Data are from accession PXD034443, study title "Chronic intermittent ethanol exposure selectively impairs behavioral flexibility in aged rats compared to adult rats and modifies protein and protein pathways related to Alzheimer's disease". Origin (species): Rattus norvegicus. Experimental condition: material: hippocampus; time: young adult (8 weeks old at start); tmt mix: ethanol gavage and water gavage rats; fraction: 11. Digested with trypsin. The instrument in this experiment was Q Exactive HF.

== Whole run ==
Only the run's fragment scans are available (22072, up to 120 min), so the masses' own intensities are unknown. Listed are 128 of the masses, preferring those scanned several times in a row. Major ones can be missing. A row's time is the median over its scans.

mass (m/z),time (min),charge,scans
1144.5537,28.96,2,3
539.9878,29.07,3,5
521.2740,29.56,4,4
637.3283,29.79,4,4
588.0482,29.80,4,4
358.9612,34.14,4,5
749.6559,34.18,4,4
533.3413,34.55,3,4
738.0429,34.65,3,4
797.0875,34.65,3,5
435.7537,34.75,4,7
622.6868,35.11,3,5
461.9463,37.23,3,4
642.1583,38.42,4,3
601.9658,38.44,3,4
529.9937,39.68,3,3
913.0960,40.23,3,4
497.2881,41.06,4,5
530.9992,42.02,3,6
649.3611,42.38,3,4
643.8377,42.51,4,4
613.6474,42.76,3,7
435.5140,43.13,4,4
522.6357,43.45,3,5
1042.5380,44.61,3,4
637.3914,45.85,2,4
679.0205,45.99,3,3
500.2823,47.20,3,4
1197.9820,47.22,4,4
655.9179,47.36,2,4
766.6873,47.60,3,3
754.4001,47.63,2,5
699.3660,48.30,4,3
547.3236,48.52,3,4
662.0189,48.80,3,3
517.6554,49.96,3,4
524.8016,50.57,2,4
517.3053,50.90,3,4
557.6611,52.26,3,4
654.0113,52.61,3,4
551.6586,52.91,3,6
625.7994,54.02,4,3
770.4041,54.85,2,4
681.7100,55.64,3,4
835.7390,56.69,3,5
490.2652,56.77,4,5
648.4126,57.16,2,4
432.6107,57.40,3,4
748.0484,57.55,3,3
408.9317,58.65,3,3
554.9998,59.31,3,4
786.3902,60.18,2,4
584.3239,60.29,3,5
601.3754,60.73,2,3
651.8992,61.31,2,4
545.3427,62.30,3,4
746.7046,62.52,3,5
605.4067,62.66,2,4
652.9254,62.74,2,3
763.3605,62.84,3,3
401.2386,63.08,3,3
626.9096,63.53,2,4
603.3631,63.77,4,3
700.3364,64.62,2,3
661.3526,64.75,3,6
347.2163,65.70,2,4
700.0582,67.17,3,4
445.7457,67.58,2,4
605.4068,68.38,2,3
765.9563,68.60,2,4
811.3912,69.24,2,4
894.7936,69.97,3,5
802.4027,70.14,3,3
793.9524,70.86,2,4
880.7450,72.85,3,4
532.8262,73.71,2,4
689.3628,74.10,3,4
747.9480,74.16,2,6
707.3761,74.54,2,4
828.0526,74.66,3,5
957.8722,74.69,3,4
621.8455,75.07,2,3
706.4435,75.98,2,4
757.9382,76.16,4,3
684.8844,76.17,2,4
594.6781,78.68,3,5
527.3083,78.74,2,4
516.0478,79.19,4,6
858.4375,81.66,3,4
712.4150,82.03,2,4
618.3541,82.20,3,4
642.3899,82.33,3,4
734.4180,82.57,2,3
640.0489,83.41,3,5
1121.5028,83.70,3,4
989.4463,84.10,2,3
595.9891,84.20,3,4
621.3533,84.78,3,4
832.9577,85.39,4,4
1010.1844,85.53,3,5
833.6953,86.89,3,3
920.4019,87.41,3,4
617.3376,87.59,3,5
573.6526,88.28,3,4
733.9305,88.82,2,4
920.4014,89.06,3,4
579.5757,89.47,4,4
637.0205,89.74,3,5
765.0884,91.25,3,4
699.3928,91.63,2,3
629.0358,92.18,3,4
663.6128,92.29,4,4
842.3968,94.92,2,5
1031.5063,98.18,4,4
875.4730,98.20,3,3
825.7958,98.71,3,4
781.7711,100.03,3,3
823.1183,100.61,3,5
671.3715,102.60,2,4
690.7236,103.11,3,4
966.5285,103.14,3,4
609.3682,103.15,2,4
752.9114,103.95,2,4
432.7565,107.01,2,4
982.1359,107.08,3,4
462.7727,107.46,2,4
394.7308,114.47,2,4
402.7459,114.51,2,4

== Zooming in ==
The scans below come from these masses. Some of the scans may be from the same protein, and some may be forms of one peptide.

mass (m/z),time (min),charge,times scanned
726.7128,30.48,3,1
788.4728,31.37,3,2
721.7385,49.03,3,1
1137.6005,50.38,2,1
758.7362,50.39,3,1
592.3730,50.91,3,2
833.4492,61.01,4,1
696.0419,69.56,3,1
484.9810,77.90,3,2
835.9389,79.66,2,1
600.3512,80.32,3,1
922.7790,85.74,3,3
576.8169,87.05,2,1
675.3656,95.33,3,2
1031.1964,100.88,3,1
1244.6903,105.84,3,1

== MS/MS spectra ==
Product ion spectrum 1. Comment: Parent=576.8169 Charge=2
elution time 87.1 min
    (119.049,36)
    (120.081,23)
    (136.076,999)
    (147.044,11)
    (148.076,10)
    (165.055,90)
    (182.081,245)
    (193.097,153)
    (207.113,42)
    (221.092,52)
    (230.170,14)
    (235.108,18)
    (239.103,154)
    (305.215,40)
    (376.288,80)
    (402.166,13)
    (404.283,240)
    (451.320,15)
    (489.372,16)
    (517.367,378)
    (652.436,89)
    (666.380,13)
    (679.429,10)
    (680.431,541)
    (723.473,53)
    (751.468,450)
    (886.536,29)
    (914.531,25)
Proposed peptide: (tmtpro)-VLYAYGY
Est. probability: 0.99
Protein: Microsomal glutathione S-transferase 3 (Mgst3, D4ADS4)
Matched peaks: [(136.076, "immonium Y"), (182.081, "y1"), (207.113, "internal-YA-CO"), (221.092, "y2-H2O"), (235.108, "internal-YA"), (239.103, "y2"), (305.215, "tag ion"), (376.288, "a1"), (402.166, "y3"), (404.283, "b1"), (489.372, "a2"), (517.367, "b2"), (652.436, "a3"), (680.431, "b3"), (723.473, "a4"), (751.468, "b4"), (886.536, "a5"), (914.531, "b5")]

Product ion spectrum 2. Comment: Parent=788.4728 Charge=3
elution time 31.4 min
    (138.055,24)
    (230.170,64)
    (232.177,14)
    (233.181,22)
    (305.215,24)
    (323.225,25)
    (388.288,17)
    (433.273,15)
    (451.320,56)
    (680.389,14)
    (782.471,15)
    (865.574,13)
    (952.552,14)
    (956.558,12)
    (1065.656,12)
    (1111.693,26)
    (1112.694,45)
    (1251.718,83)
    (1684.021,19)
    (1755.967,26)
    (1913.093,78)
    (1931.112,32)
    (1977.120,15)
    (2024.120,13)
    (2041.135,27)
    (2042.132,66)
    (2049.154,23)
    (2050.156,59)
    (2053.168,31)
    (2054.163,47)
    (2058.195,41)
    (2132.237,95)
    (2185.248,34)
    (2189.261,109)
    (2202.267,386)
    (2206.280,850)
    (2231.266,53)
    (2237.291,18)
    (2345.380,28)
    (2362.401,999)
Proposed peptide: (tmtpro)-QK(tmtpro)AEADK(tmtpro)NDK(tmtpro)
Est. probability: 0.90
Protein: Heat shock protein HSP 90-alpha (Hsp90aa1, P82995) (or a close relative)
Matched peaks: [(305.215, "tag ion"), (433.273, "b1"), (451.320, "y1"), (680.389, "y3"), (782.471, "p-H2O^3+"), (865.574, "b2"), (1065.656, "b4"), (1112.694, "y4"), (1251.718, "b6"), (1684.021, "b7"), (1913.093, "b9")]

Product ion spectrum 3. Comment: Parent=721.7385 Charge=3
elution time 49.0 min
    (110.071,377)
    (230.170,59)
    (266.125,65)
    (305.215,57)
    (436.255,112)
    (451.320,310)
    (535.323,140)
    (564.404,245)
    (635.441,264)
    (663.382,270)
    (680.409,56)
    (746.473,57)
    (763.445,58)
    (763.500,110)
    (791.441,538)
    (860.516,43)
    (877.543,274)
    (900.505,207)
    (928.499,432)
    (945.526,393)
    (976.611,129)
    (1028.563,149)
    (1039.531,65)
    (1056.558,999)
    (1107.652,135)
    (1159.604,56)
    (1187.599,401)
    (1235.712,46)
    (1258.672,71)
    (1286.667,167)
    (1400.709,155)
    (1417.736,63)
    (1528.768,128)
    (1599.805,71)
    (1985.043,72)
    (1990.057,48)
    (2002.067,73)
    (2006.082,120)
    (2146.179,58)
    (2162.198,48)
Proposed peptide: (tmtpro)-MVQQHQMVNQALK(tmtpro)
Est. probability: 0.99
Protein: BolA family member 3 (Bola3, A0ABK0LLV6)
Matched peaks: [(110.071, "immonium H"), (266.125, "internal-QH"), (305.215, "tag ion"), (436.255, "b1"), (451.320, "y1"), (535.323, "b2"), (564.404, "y2"), (635.441, "y3"), (663.382, "b3"), (746.473, "y4-NH3"), (763.445, "a4"), (763.500, "y4"), (791.441, "b4"), (860.516, "y5-NH3"), (877.543, "y5"), (900.505, "a5"), (928.499, "b5"), (976.611, "y6"), (1028.563, "a6"), (1039.531, "b6-NH3"), (1056.558, "b6"), (1107.652, "y7"), (1159.604, "a7"), (1187.599, "b7"), (1235.712, "y8"), (1258.672, "a8"), (1286.667, "b8"), (1400.709, "b9"), (1528.768, "b10"), (1599.805, "b11")]

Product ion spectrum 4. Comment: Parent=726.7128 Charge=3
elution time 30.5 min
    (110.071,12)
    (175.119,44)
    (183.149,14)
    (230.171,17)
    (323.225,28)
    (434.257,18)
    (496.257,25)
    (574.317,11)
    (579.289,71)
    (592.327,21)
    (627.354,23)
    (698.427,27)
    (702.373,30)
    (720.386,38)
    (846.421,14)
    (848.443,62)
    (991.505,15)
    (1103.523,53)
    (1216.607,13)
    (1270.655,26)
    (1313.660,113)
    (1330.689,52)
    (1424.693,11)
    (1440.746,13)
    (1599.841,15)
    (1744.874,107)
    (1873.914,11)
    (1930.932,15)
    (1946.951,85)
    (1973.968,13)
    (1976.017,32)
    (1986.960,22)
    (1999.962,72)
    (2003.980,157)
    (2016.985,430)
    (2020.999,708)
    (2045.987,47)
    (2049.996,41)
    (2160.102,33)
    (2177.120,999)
Proposed peptide: (tmtpro)-EGTQQPIEQQRPSGYR
Est. probability: 0.90
Protein: Immunoglobulin superfamily member 1 (Igsf1, Q925N6)
Matched peaks: [(175.119, "y1"), (434.257, "b1"), (496.257, "y8^2+"), (574.317, "b3-H2O"), (579.289, "y5"), (592.327, "b3"), (702.373, "b4-H2O"), (720.386, "b4"), (846.421, "y7-NH3"), (848.443, "b5"), (991.505, "y8"), (1103.523, "y9-NH3"), (1216.607, "y10-NH3"), (1313.660, "y11-NH3"), (1330.689, "y11"), (1440.746, "y12-H2O"), (1599.841, "b11"), (1744.874, "y15")]

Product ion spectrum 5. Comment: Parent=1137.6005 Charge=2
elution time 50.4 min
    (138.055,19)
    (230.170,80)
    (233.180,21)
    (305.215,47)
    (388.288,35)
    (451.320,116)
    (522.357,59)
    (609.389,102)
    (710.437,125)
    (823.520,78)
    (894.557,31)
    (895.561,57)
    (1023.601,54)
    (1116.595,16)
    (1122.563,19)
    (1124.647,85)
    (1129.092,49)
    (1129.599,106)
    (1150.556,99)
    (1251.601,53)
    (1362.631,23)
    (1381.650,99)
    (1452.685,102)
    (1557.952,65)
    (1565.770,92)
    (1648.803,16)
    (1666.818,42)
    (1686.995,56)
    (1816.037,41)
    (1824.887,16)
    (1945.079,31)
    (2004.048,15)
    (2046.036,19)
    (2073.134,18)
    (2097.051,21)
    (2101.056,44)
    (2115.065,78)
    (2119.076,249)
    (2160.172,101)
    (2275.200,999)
Proposed peptide: DSQEEEK(tmtpro)TEALTSAK(tmtpro)
Est. probability: 0.99
Protein: Gelsolin (Gsn, Q68FP1)
Matched peaks: [(305.215, "tag ion"), (451.320, "y1"), (522.357, "y2"), (609.389, "y3"), (710.437, "y4"), (823.520, "y5"), (894.557, "y6"), (1023.601, "y7"), (1122.563, "a7"), (1124.647, "y8"), (1129.092, "p-NH3^2+"), (1129.599, "p-NH3^2+ 13C"), (1150.556, "b7"), (1251.601, "b8"), (1362.631, "b9-H2O")]

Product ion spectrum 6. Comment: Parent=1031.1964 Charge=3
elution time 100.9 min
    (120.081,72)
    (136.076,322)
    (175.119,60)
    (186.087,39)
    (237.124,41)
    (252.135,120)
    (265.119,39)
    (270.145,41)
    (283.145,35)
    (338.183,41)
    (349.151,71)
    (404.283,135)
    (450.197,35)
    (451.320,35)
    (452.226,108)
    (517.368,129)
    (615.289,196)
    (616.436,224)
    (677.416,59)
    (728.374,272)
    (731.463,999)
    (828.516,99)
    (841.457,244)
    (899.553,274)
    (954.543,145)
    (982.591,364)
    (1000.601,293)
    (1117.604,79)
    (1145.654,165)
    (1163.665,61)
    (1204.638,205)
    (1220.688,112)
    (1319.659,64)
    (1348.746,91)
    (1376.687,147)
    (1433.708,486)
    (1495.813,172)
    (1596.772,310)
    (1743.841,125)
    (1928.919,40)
Proposed peptide: (tmtpro)-VLVDPATYGQFYGGDSYIILYNYR
Est. probability: 0.99
Protein: Gelsolin (Gsn, Q68FP1)
Matched peaks: [(120.081, "immonium F"), (136.076, "immonium Y"), (175.119, "y1"), (186.087, "internal-GQ"), (237.124, "internal-TY-CO"), (252.135, "internal-PAT-H2O"), (265.119, "internal-TY"), (270.145, "internal-PAT"), (338.183, "y2"), (349.151, "internal-YGQ"), (404.283, "b1"), (450.197, "internal-TYGQ"), (452.226, "y3"), (517.368, "b2"), (615.289, "y4"), (616.436, "b3"), (728.374, "y5"), (731.463, "b4"), (828.516, "b5"), (841.457, "y6"), (899.553, "b6"), (954.543, "y7"), (982.591, "b7-H2O"), (1000.601, "b7"), (1117.604, "y8"), (1145.654, "b8-H2O"), (1163.665, "b8"), (1204.638, "y9"), (1220.688, "b9"), (1319.659, "y10"), (1348.746, "b10"), (1376.687, "y11"), (1433.708, "y12"), (1495.813, "b11"), (1596.772, "y13"), (1743.841, "y14"), (1928.919, "y16")]

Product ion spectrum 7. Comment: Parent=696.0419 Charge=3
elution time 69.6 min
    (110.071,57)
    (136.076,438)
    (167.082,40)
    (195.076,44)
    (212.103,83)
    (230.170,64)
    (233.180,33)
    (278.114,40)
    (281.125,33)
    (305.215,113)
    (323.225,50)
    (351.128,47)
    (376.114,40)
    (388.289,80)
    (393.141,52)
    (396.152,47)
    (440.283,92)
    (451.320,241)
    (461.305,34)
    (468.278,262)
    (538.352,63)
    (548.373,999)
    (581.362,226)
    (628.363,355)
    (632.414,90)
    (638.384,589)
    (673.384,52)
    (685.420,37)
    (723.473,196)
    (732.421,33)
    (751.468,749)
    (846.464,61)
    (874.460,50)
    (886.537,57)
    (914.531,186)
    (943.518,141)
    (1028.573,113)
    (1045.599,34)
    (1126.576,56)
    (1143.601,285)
Proposed peptide: (tmtpro)-YLGLYNDPNSN(-nh3)PK(tmtpro)
Est. probability: 0.65
Next best: (tmtpro)-YLGLYNDPN(-nh3)SNPK(tmtpro) (prob. 0.10); anything else (prob. 0.25)
These differ only in where the modification sits.
Protein: Electrogenic aspartate/glutamate antiporter SLC25A12, mitochondrial (Slc25a12, F1LX07), if the peptide is right
Matched peaks, assuming the first: [(136.076, "immonium Y"), (167.082, "internal-N(-nh3)P-CO"), (195.076, "internal-N(-nh3)P"), (212.103, "internal-PN"), (278.114, "internal-YN"), (305.215, "tag ion"), (393.141, "internal-YND"), (396.152, "internal-PNSN(-nh3)"), (440.283, "a1"), (451.320, "y1"), (468.278, "b1"), (548.373, "y2"), (581.362, "b2"), (628.363, "y3-NH3"), (638.384, "b3"), (723.473, "a4"), (732.421, "y4"), (751.468, "b4"), (846.464, "y5"), (886.537, "a5"), (914.531, "b5"), (943.518, "y6"), (1028.573, "b6"), (1126.576, "b7-NH3"), (1143.601, "b7")]

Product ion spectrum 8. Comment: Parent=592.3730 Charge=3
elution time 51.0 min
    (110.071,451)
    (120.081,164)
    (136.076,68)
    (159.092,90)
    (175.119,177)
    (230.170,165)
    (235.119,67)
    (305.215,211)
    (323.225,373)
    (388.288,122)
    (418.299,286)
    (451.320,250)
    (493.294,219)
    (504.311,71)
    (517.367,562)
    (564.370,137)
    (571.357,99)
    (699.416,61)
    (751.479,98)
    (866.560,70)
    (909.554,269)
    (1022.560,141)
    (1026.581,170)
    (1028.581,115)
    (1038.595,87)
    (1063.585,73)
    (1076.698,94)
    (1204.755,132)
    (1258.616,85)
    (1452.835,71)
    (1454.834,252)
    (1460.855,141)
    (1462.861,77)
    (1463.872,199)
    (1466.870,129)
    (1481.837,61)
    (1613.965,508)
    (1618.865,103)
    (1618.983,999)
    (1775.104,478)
Proposed peptide: (tmtpro)-K(tmtpro)EPIQPSVLR
Est. probability: 0.90
Protein: Synaptotagmin-17 (Syt17, Q62807)
Matched peaks: [(175.119, "y1"), (305.215, "tag ion"), (571.357, "y5"), (699.416, "y6"), (866.560, "b2"), (909.554, "y8"), (1038.595, "y9"), (1076.698, "b4"), (1204.755, "b5"), (1775.104, "p")]

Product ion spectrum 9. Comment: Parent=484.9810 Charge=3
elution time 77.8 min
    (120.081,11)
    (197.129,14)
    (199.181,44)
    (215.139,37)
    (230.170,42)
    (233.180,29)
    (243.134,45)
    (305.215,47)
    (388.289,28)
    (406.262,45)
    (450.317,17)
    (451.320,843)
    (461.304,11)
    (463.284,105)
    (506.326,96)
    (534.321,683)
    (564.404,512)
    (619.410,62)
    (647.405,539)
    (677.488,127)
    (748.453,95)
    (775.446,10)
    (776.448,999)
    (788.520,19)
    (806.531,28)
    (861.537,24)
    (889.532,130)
Proposed peptide: (tmtpro)-TGALELLK(tmtpro)
Est. probability: 0.99
Protein: Gelsolin (Gsn, Q68FP1)
Matched peaks: [(215.139, "internal-LE-CO"), (243.134, "internal-LE"), (305.215, "tag ion"), (406.262, "b1"), (451.320, "y1"), (463.284, "b2"), (506.326, "a3"), (534.321, "b3"), (564.404, "y2"), (619.410, "a4"), (647.405, "b4"), (677.488, "y3"), (748.453, "a5"), (776.448, "b5"), (788.520, "y4-H2O"), (806.531, "y4"), (861.537, "a6"), (889.532, "b6")]

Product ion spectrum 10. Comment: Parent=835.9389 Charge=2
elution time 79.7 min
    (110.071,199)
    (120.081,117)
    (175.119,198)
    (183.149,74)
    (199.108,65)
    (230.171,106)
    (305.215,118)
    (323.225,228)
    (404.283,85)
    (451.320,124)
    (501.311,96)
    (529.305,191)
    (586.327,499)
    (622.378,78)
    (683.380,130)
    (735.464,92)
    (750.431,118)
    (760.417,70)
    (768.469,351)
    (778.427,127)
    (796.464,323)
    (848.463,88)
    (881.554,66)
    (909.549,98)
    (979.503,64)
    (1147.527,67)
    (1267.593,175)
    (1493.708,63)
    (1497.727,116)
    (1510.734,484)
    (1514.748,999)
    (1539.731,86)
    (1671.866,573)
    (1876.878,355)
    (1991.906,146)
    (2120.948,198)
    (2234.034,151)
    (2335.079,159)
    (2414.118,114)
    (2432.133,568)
Proposed peptide: (tmtpro)-VGMQQMFALGER
Est. probability: 0.90
Protein: Lysophosphatidic acid phosphatase type 6 (Acp6, F6Q1U6)
Matched peaks: [(120.081, "immonium F"), (175.119, "y1"), (305.215, "tag ion"), (404.283, "b1"), (848.463, "b5"), (979.503, "b6"), (1267.593, "y11")]

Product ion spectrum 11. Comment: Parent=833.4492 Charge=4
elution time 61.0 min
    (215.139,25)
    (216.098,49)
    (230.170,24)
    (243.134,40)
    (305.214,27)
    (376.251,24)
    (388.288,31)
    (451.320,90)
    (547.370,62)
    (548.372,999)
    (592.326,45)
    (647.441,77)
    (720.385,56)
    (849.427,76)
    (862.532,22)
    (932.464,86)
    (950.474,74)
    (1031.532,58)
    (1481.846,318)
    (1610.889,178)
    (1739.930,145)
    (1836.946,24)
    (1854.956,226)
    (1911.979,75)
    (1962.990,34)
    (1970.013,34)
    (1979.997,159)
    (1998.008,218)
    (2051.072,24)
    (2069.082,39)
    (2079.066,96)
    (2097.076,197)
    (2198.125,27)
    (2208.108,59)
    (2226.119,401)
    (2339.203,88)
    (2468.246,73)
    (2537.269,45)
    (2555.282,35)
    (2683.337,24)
Proposed peptide: (tmtpro)-ASEQETVK(tmtpro)EEDGSVELESQVPK(tmtpro)
Est. probability: 0.99
Protein: Uncharacterized protein RGD1308601_predicted (Ark2n, A6KMV4)
Matched peaks: [(215.139, "internal-EL-CO"), (216.098, "internal-SQ"), (243.134, "internal-EL"), (305.214, "tag ion"), (376.251, "b1"), (451.320, "y1"), (548.372, "y2"), (592.326, "b3"), (647.441, "y3"), (720.385, "b4"), (849.427, "b5"), (862.532, "y5"), (932.464, "b6-H2O"), (950.474, "b6"), (1031.532, "b7-H2O"), (1481.846, "b8"), (1610.889, "b9"), (1739.930, "b10"), (1836.946, "b11-H2O"), (1854.956, "b11"), (1911.979, "b12")]

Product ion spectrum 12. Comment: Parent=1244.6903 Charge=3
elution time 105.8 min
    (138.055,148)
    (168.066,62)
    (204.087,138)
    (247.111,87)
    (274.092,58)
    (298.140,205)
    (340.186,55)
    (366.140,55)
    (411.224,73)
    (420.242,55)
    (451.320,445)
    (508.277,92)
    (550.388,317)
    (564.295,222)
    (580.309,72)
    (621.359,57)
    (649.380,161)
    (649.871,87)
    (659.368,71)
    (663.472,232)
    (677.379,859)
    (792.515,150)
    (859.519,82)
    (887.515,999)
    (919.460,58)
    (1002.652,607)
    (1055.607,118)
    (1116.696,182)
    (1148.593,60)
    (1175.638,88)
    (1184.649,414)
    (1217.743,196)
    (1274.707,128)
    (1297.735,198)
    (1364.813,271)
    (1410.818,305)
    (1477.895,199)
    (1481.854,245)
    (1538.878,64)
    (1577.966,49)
Proposed peptide: (tmtpro)-DGSIPLPAEILAGGC(cam)AGGSQVIFTNPLEIVK(tmtpro)
Est. probability: 0.99
Protein: Electrogenic aspartate/glutamate antiporter SLC25A12, mitochondrial (Slc25a12, F1LX07)
Matched peaks: [(298.140, "internal-PAE"), (340.186, "internal-PLE"), (411.224, "internal-LPAE"), (420.242, "b1"), (451.320, "y1"), (508.277, "internal-PLPAE"), (550.388, "y2"), (564.295, "b3"), (621.359, "internal-PLPAEI"), (649.380, "a4"), (659.368, "b4-H2O"), (663.472, "y3"), (677.379, "b4"), (792.515, "y4"), (859.519, "a6"), (887.515, "b6"), (1002.652, "y6"), (1055.607, "b8"), (1116.696, "y7"), (1184.649, "b9"), (1217.743, "y8"), (1274.707, "y22^2+"), (1297.735, "b10"), (1364.813, "y9"), (1410.818, "b11"), (1477.895, "y10"), (1481.854, "b12"), (1538.878, "b13")]

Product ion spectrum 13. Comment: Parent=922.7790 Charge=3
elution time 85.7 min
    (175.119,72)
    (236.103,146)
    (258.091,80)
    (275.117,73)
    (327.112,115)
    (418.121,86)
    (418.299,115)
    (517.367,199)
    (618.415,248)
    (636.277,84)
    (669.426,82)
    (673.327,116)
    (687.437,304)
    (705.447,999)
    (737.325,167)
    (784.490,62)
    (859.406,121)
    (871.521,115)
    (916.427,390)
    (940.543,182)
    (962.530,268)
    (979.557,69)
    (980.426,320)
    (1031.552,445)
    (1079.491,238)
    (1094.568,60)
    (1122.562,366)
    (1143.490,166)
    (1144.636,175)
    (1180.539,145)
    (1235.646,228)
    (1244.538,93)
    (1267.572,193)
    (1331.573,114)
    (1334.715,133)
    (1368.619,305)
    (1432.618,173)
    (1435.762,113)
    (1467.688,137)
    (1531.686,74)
Proposed peptide: (tmtpro)-LVTSPC(cam)C(cam)IVTSTYGWTANM(ox)ER
Est. probability: 0.99
Protein: Heat shock protein HSP 90-alpha (Hsp90aa1, P82995)
Matched peaks: [(175.119, "y1"), (258.091, "internal-PC(cam)"), (418.121, "internal-PC(cam)C(cam)"), (418.299, "b1"), (517.367, "b2"), (618.415, "b3"), (636.277, "y5"), (673.327, "y6-CH4SO"), (687.437, "b4-H2O"), (705.447, "b4"), (737.325, "y6"), (784.490, "b5-H2O"), (859.406, "y7-CH4SO"), (916.427, "y8-CH4SO"), (962.530, "b6"), (980.426, "y8"), (1079.491, "y9-CH4SO"), (1094.568, "a7"), (1122.562, "b7"), (1143.490, "y9"), (1180.539, "y10-CH4SO"), (1235.646, "b8"), (1244.538, "y10"), (1267.572, "y11-CH4SO"), (1331.573, "y11"), (1334.715, "b9"), (1368.619, "y12-CH4SO"), (1432.618, "y12"), (1435.762, "b10"), (1467.688, "y13-CH4SO"), (1531.686, "y13")]

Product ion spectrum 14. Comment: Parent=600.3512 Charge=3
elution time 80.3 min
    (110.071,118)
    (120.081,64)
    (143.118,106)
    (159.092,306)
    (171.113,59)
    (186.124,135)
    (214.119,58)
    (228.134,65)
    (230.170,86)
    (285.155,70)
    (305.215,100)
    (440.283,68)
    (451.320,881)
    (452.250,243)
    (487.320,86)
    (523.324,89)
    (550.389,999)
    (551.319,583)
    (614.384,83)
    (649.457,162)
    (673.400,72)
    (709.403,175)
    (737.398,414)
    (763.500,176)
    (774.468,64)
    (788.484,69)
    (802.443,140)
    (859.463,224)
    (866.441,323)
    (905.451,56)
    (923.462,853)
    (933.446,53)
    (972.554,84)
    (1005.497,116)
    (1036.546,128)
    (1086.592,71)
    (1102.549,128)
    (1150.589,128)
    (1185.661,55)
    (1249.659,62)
Proposed peptide: (tmtpro)-M(ox)VWEGLNVVK(tmtpro)
Est. probability: 0.99
Protein: Nucleoside diphosphate kinase B (Nme2, P19804) (or a close relative)
Matched peaks: [(143.118, "internal-GL-CO"), (159.092, "immonium W"), (171.113, "internal-GL"), (186.124, "internal-NV-CO"), (214.119, "internal-NV"), (228.134, "internal-LN"), (285.155, "internal-GLN"), (305.215, "tag ion"), (451.320, "y1"), (452.250, "b1"), (487.320, "b2-CH4SO"), (523.324, "a2"), (550.389, "y2"), (551.319, "b2"), (649.457, "y3"), (673.400, "b3-CH4SO"), (709.403, "a3"), (737.398, "b3"), (763.500, "y4"), (802.443, "b4-CH4SO"), (859.463, "b5-CH4SO"), (866.441, "b4"), (905.451, "b5-H2O"), (923.462, "b5"), (972.554, "b6-CH4SO"), (1036.546, "b6"), (1086.592, "b7-CH4SO"), (1150.589, "b7"), (1185.661, "b8-CH4SO"), (1249.659, "b8")]

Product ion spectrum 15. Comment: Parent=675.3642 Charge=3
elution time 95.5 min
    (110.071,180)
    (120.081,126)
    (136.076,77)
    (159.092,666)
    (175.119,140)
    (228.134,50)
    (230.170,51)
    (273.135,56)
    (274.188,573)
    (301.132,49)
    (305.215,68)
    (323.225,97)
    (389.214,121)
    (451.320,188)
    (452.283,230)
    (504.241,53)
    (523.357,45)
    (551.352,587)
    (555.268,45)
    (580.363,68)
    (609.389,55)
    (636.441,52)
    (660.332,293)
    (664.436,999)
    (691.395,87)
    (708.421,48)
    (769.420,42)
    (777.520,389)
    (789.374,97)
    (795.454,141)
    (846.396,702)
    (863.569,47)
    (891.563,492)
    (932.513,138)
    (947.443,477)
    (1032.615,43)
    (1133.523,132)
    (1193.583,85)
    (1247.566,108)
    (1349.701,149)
Proposed peptide: (tmtpro)-FVLINWTGEGVN(deam)DVR
Est. probability: 0.99
Protein: Drebrin-like protein (Dbnl, Q9JHL4)
Matched peaks: [(120.081, "immonium F"), (159.092, "immonium W"), (175.119, "y1"), (228.134, "internal-IN"), (273.135, "internal-NW-CO"), (274.188, "y2"), (301.132, "internal-NW"), (305.215, "tag ion"), (389.214, "y3"), (452.283, "b1"), (504.241, "y4"), (523.357, "a2"), (551.352, "b2"), (636.441, "a3"), (660.332, "y6"), (664.436, "b3"), (777.520, "b4"), (789.374, "y7"), (846.396, "y8"), (863.569, "a5"), (891.563, "b5"), (947.443, "y9"), (1133.523, "y10"), (1247.566, "y11")]

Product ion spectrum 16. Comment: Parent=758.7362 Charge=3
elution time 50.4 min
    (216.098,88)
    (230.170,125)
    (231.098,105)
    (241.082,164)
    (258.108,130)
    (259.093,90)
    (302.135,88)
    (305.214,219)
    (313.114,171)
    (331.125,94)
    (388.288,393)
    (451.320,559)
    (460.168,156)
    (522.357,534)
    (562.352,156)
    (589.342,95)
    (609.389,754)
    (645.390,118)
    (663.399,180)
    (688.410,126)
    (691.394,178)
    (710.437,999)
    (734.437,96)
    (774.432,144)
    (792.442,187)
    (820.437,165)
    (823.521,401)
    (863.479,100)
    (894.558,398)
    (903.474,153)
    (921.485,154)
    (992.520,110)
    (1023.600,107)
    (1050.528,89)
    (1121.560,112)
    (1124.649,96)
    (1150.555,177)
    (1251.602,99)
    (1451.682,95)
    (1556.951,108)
The same neutral mass as scan 5, at another charge and at about the same time. The peaks in common include that scan's y1, y2, y3, y4, y5, y6, y7 and y8.
Proposed peptide: DSQEEEK(tmtpro)TEALTSAK(tmtpro)
Est. probability: 0.99
Protein: Gelsolin (Gsn, Q68FP1)
Matched peaks: [(216.098, "internal-SQ"), (231.098, "internal-TE"), (241.082, "internal-EE-H2O"), (258.108, "internal-QE"), (259.093, "internal-EE"), (302.135, "internal-TEA"), (305.214, "tag ion"), (313.114, "b3-H2O"), (331.125, "b3"), (451.320, "y1"), (460.168, "b4"), (522.357, "y2"), (562.352, "internal-EK(tmtpro)"), (609.389, "y3"), (645.390, "internal-EK(tmtpro)T-H2O"), (663.399, "internal-EK(tmtpro)T"), (691.394, "internal-EEK(tmtpro)"), (710.437, "y4"), (734.437, "internal-K(tmtpro)TEA"), (792.442, "internal-EEK(tmtpro)T"), (820.437, "internal-EEEK(tmtpro)"), (823.521, "y5"), (894.558, "y6"), (1023.600, "y7"), (1124.649, "y8"), (1150.555, "b7"), (1251.602, "b8"), (1451.682, "b10"), (1556.951, "y9")]

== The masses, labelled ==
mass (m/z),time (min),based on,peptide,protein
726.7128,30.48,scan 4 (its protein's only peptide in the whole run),(tmtpro)-EGTQQPIEQQRPSGYR,Igsf1 (rests on one peptide)
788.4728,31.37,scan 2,(tmtpro)-QK(tmtpro)AEADK(tmtpro)NDK(tmtpro),Hsp90aa1 (or a close relative)
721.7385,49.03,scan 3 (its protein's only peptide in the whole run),(tmtpro)-MVQQHQMVNQALK(tmtpro),Bola3 (rests on one peptide)
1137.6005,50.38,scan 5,DSQEEEK(tmtpro)TEALTSAK(tmtpro),Gsn
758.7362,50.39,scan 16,DSQEEEK(tmtpro)TEALTSAK(tmtpro),Gsn
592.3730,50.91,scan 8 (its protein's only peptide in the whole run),(tmtpro)-K(tmtpro)EPIQPSVLR,Syt17 (rests on one peptide)
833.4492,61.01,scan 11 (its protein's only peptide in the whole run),(tmtpro)-ASEQETVK(tmtpro)EEDGSVELESQVPK(tmtpro),Ark2n (rests on one peptide)
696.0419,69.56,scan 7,(tmtpro)-YLGLYNDPNSN(-nh3)PK(tmtpro) (uncertain),"Slc25a12, if the peptide is right"
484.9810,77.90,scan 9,(tmtpro)-TGALELLK(tmtpro),Gsn
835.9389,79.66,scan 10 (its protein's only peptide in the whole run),(tmtpro)-VGMQQMFALGER,Acp6 (rests on one peptide)
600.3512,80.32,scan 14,(tmtpro)-M(ox)VWEGLNVVK(tmtpro),Nme2 (or a close relative)
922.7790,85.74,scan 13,(tmtpro)-LVTSPC(cam)C(cam)IVTSTYGWTANM(ox)ER,Hsp90aa1
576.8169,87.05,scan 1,(tmtpro)-VLYAYGY,Mgst3
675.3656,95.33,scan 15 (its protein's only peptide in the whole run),(tmtpro)-FVLINWTGEGVN(deam)DVR,Dbnl (rests on one peptide)
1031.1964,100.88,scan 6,(tmtpro)-VLVDPATYGQFYGGDSYIILYNYR,Gsn
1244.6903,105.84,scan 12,(tmtpro)-DGSIPLPAEILAGGC(cam)AGGSQVIFTNPLEIVK(tmtpro),Slc25a12

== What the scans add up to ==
- Scans 2 and 13: 2 peptides of Heat shock protein HSP 90-alpha (Hsp90aa1, P82995). These scans cover residues 593-613 and 649-658 of its 733 residues. 1 of the peptides could also come from a close relative.
- Scans 5, 6, 9 and 16: 3 peptides of Gelsolin (Gsn, Q68FP1). These scans cover residues 456-479, 614-621 and 712-726 of its 780 residues.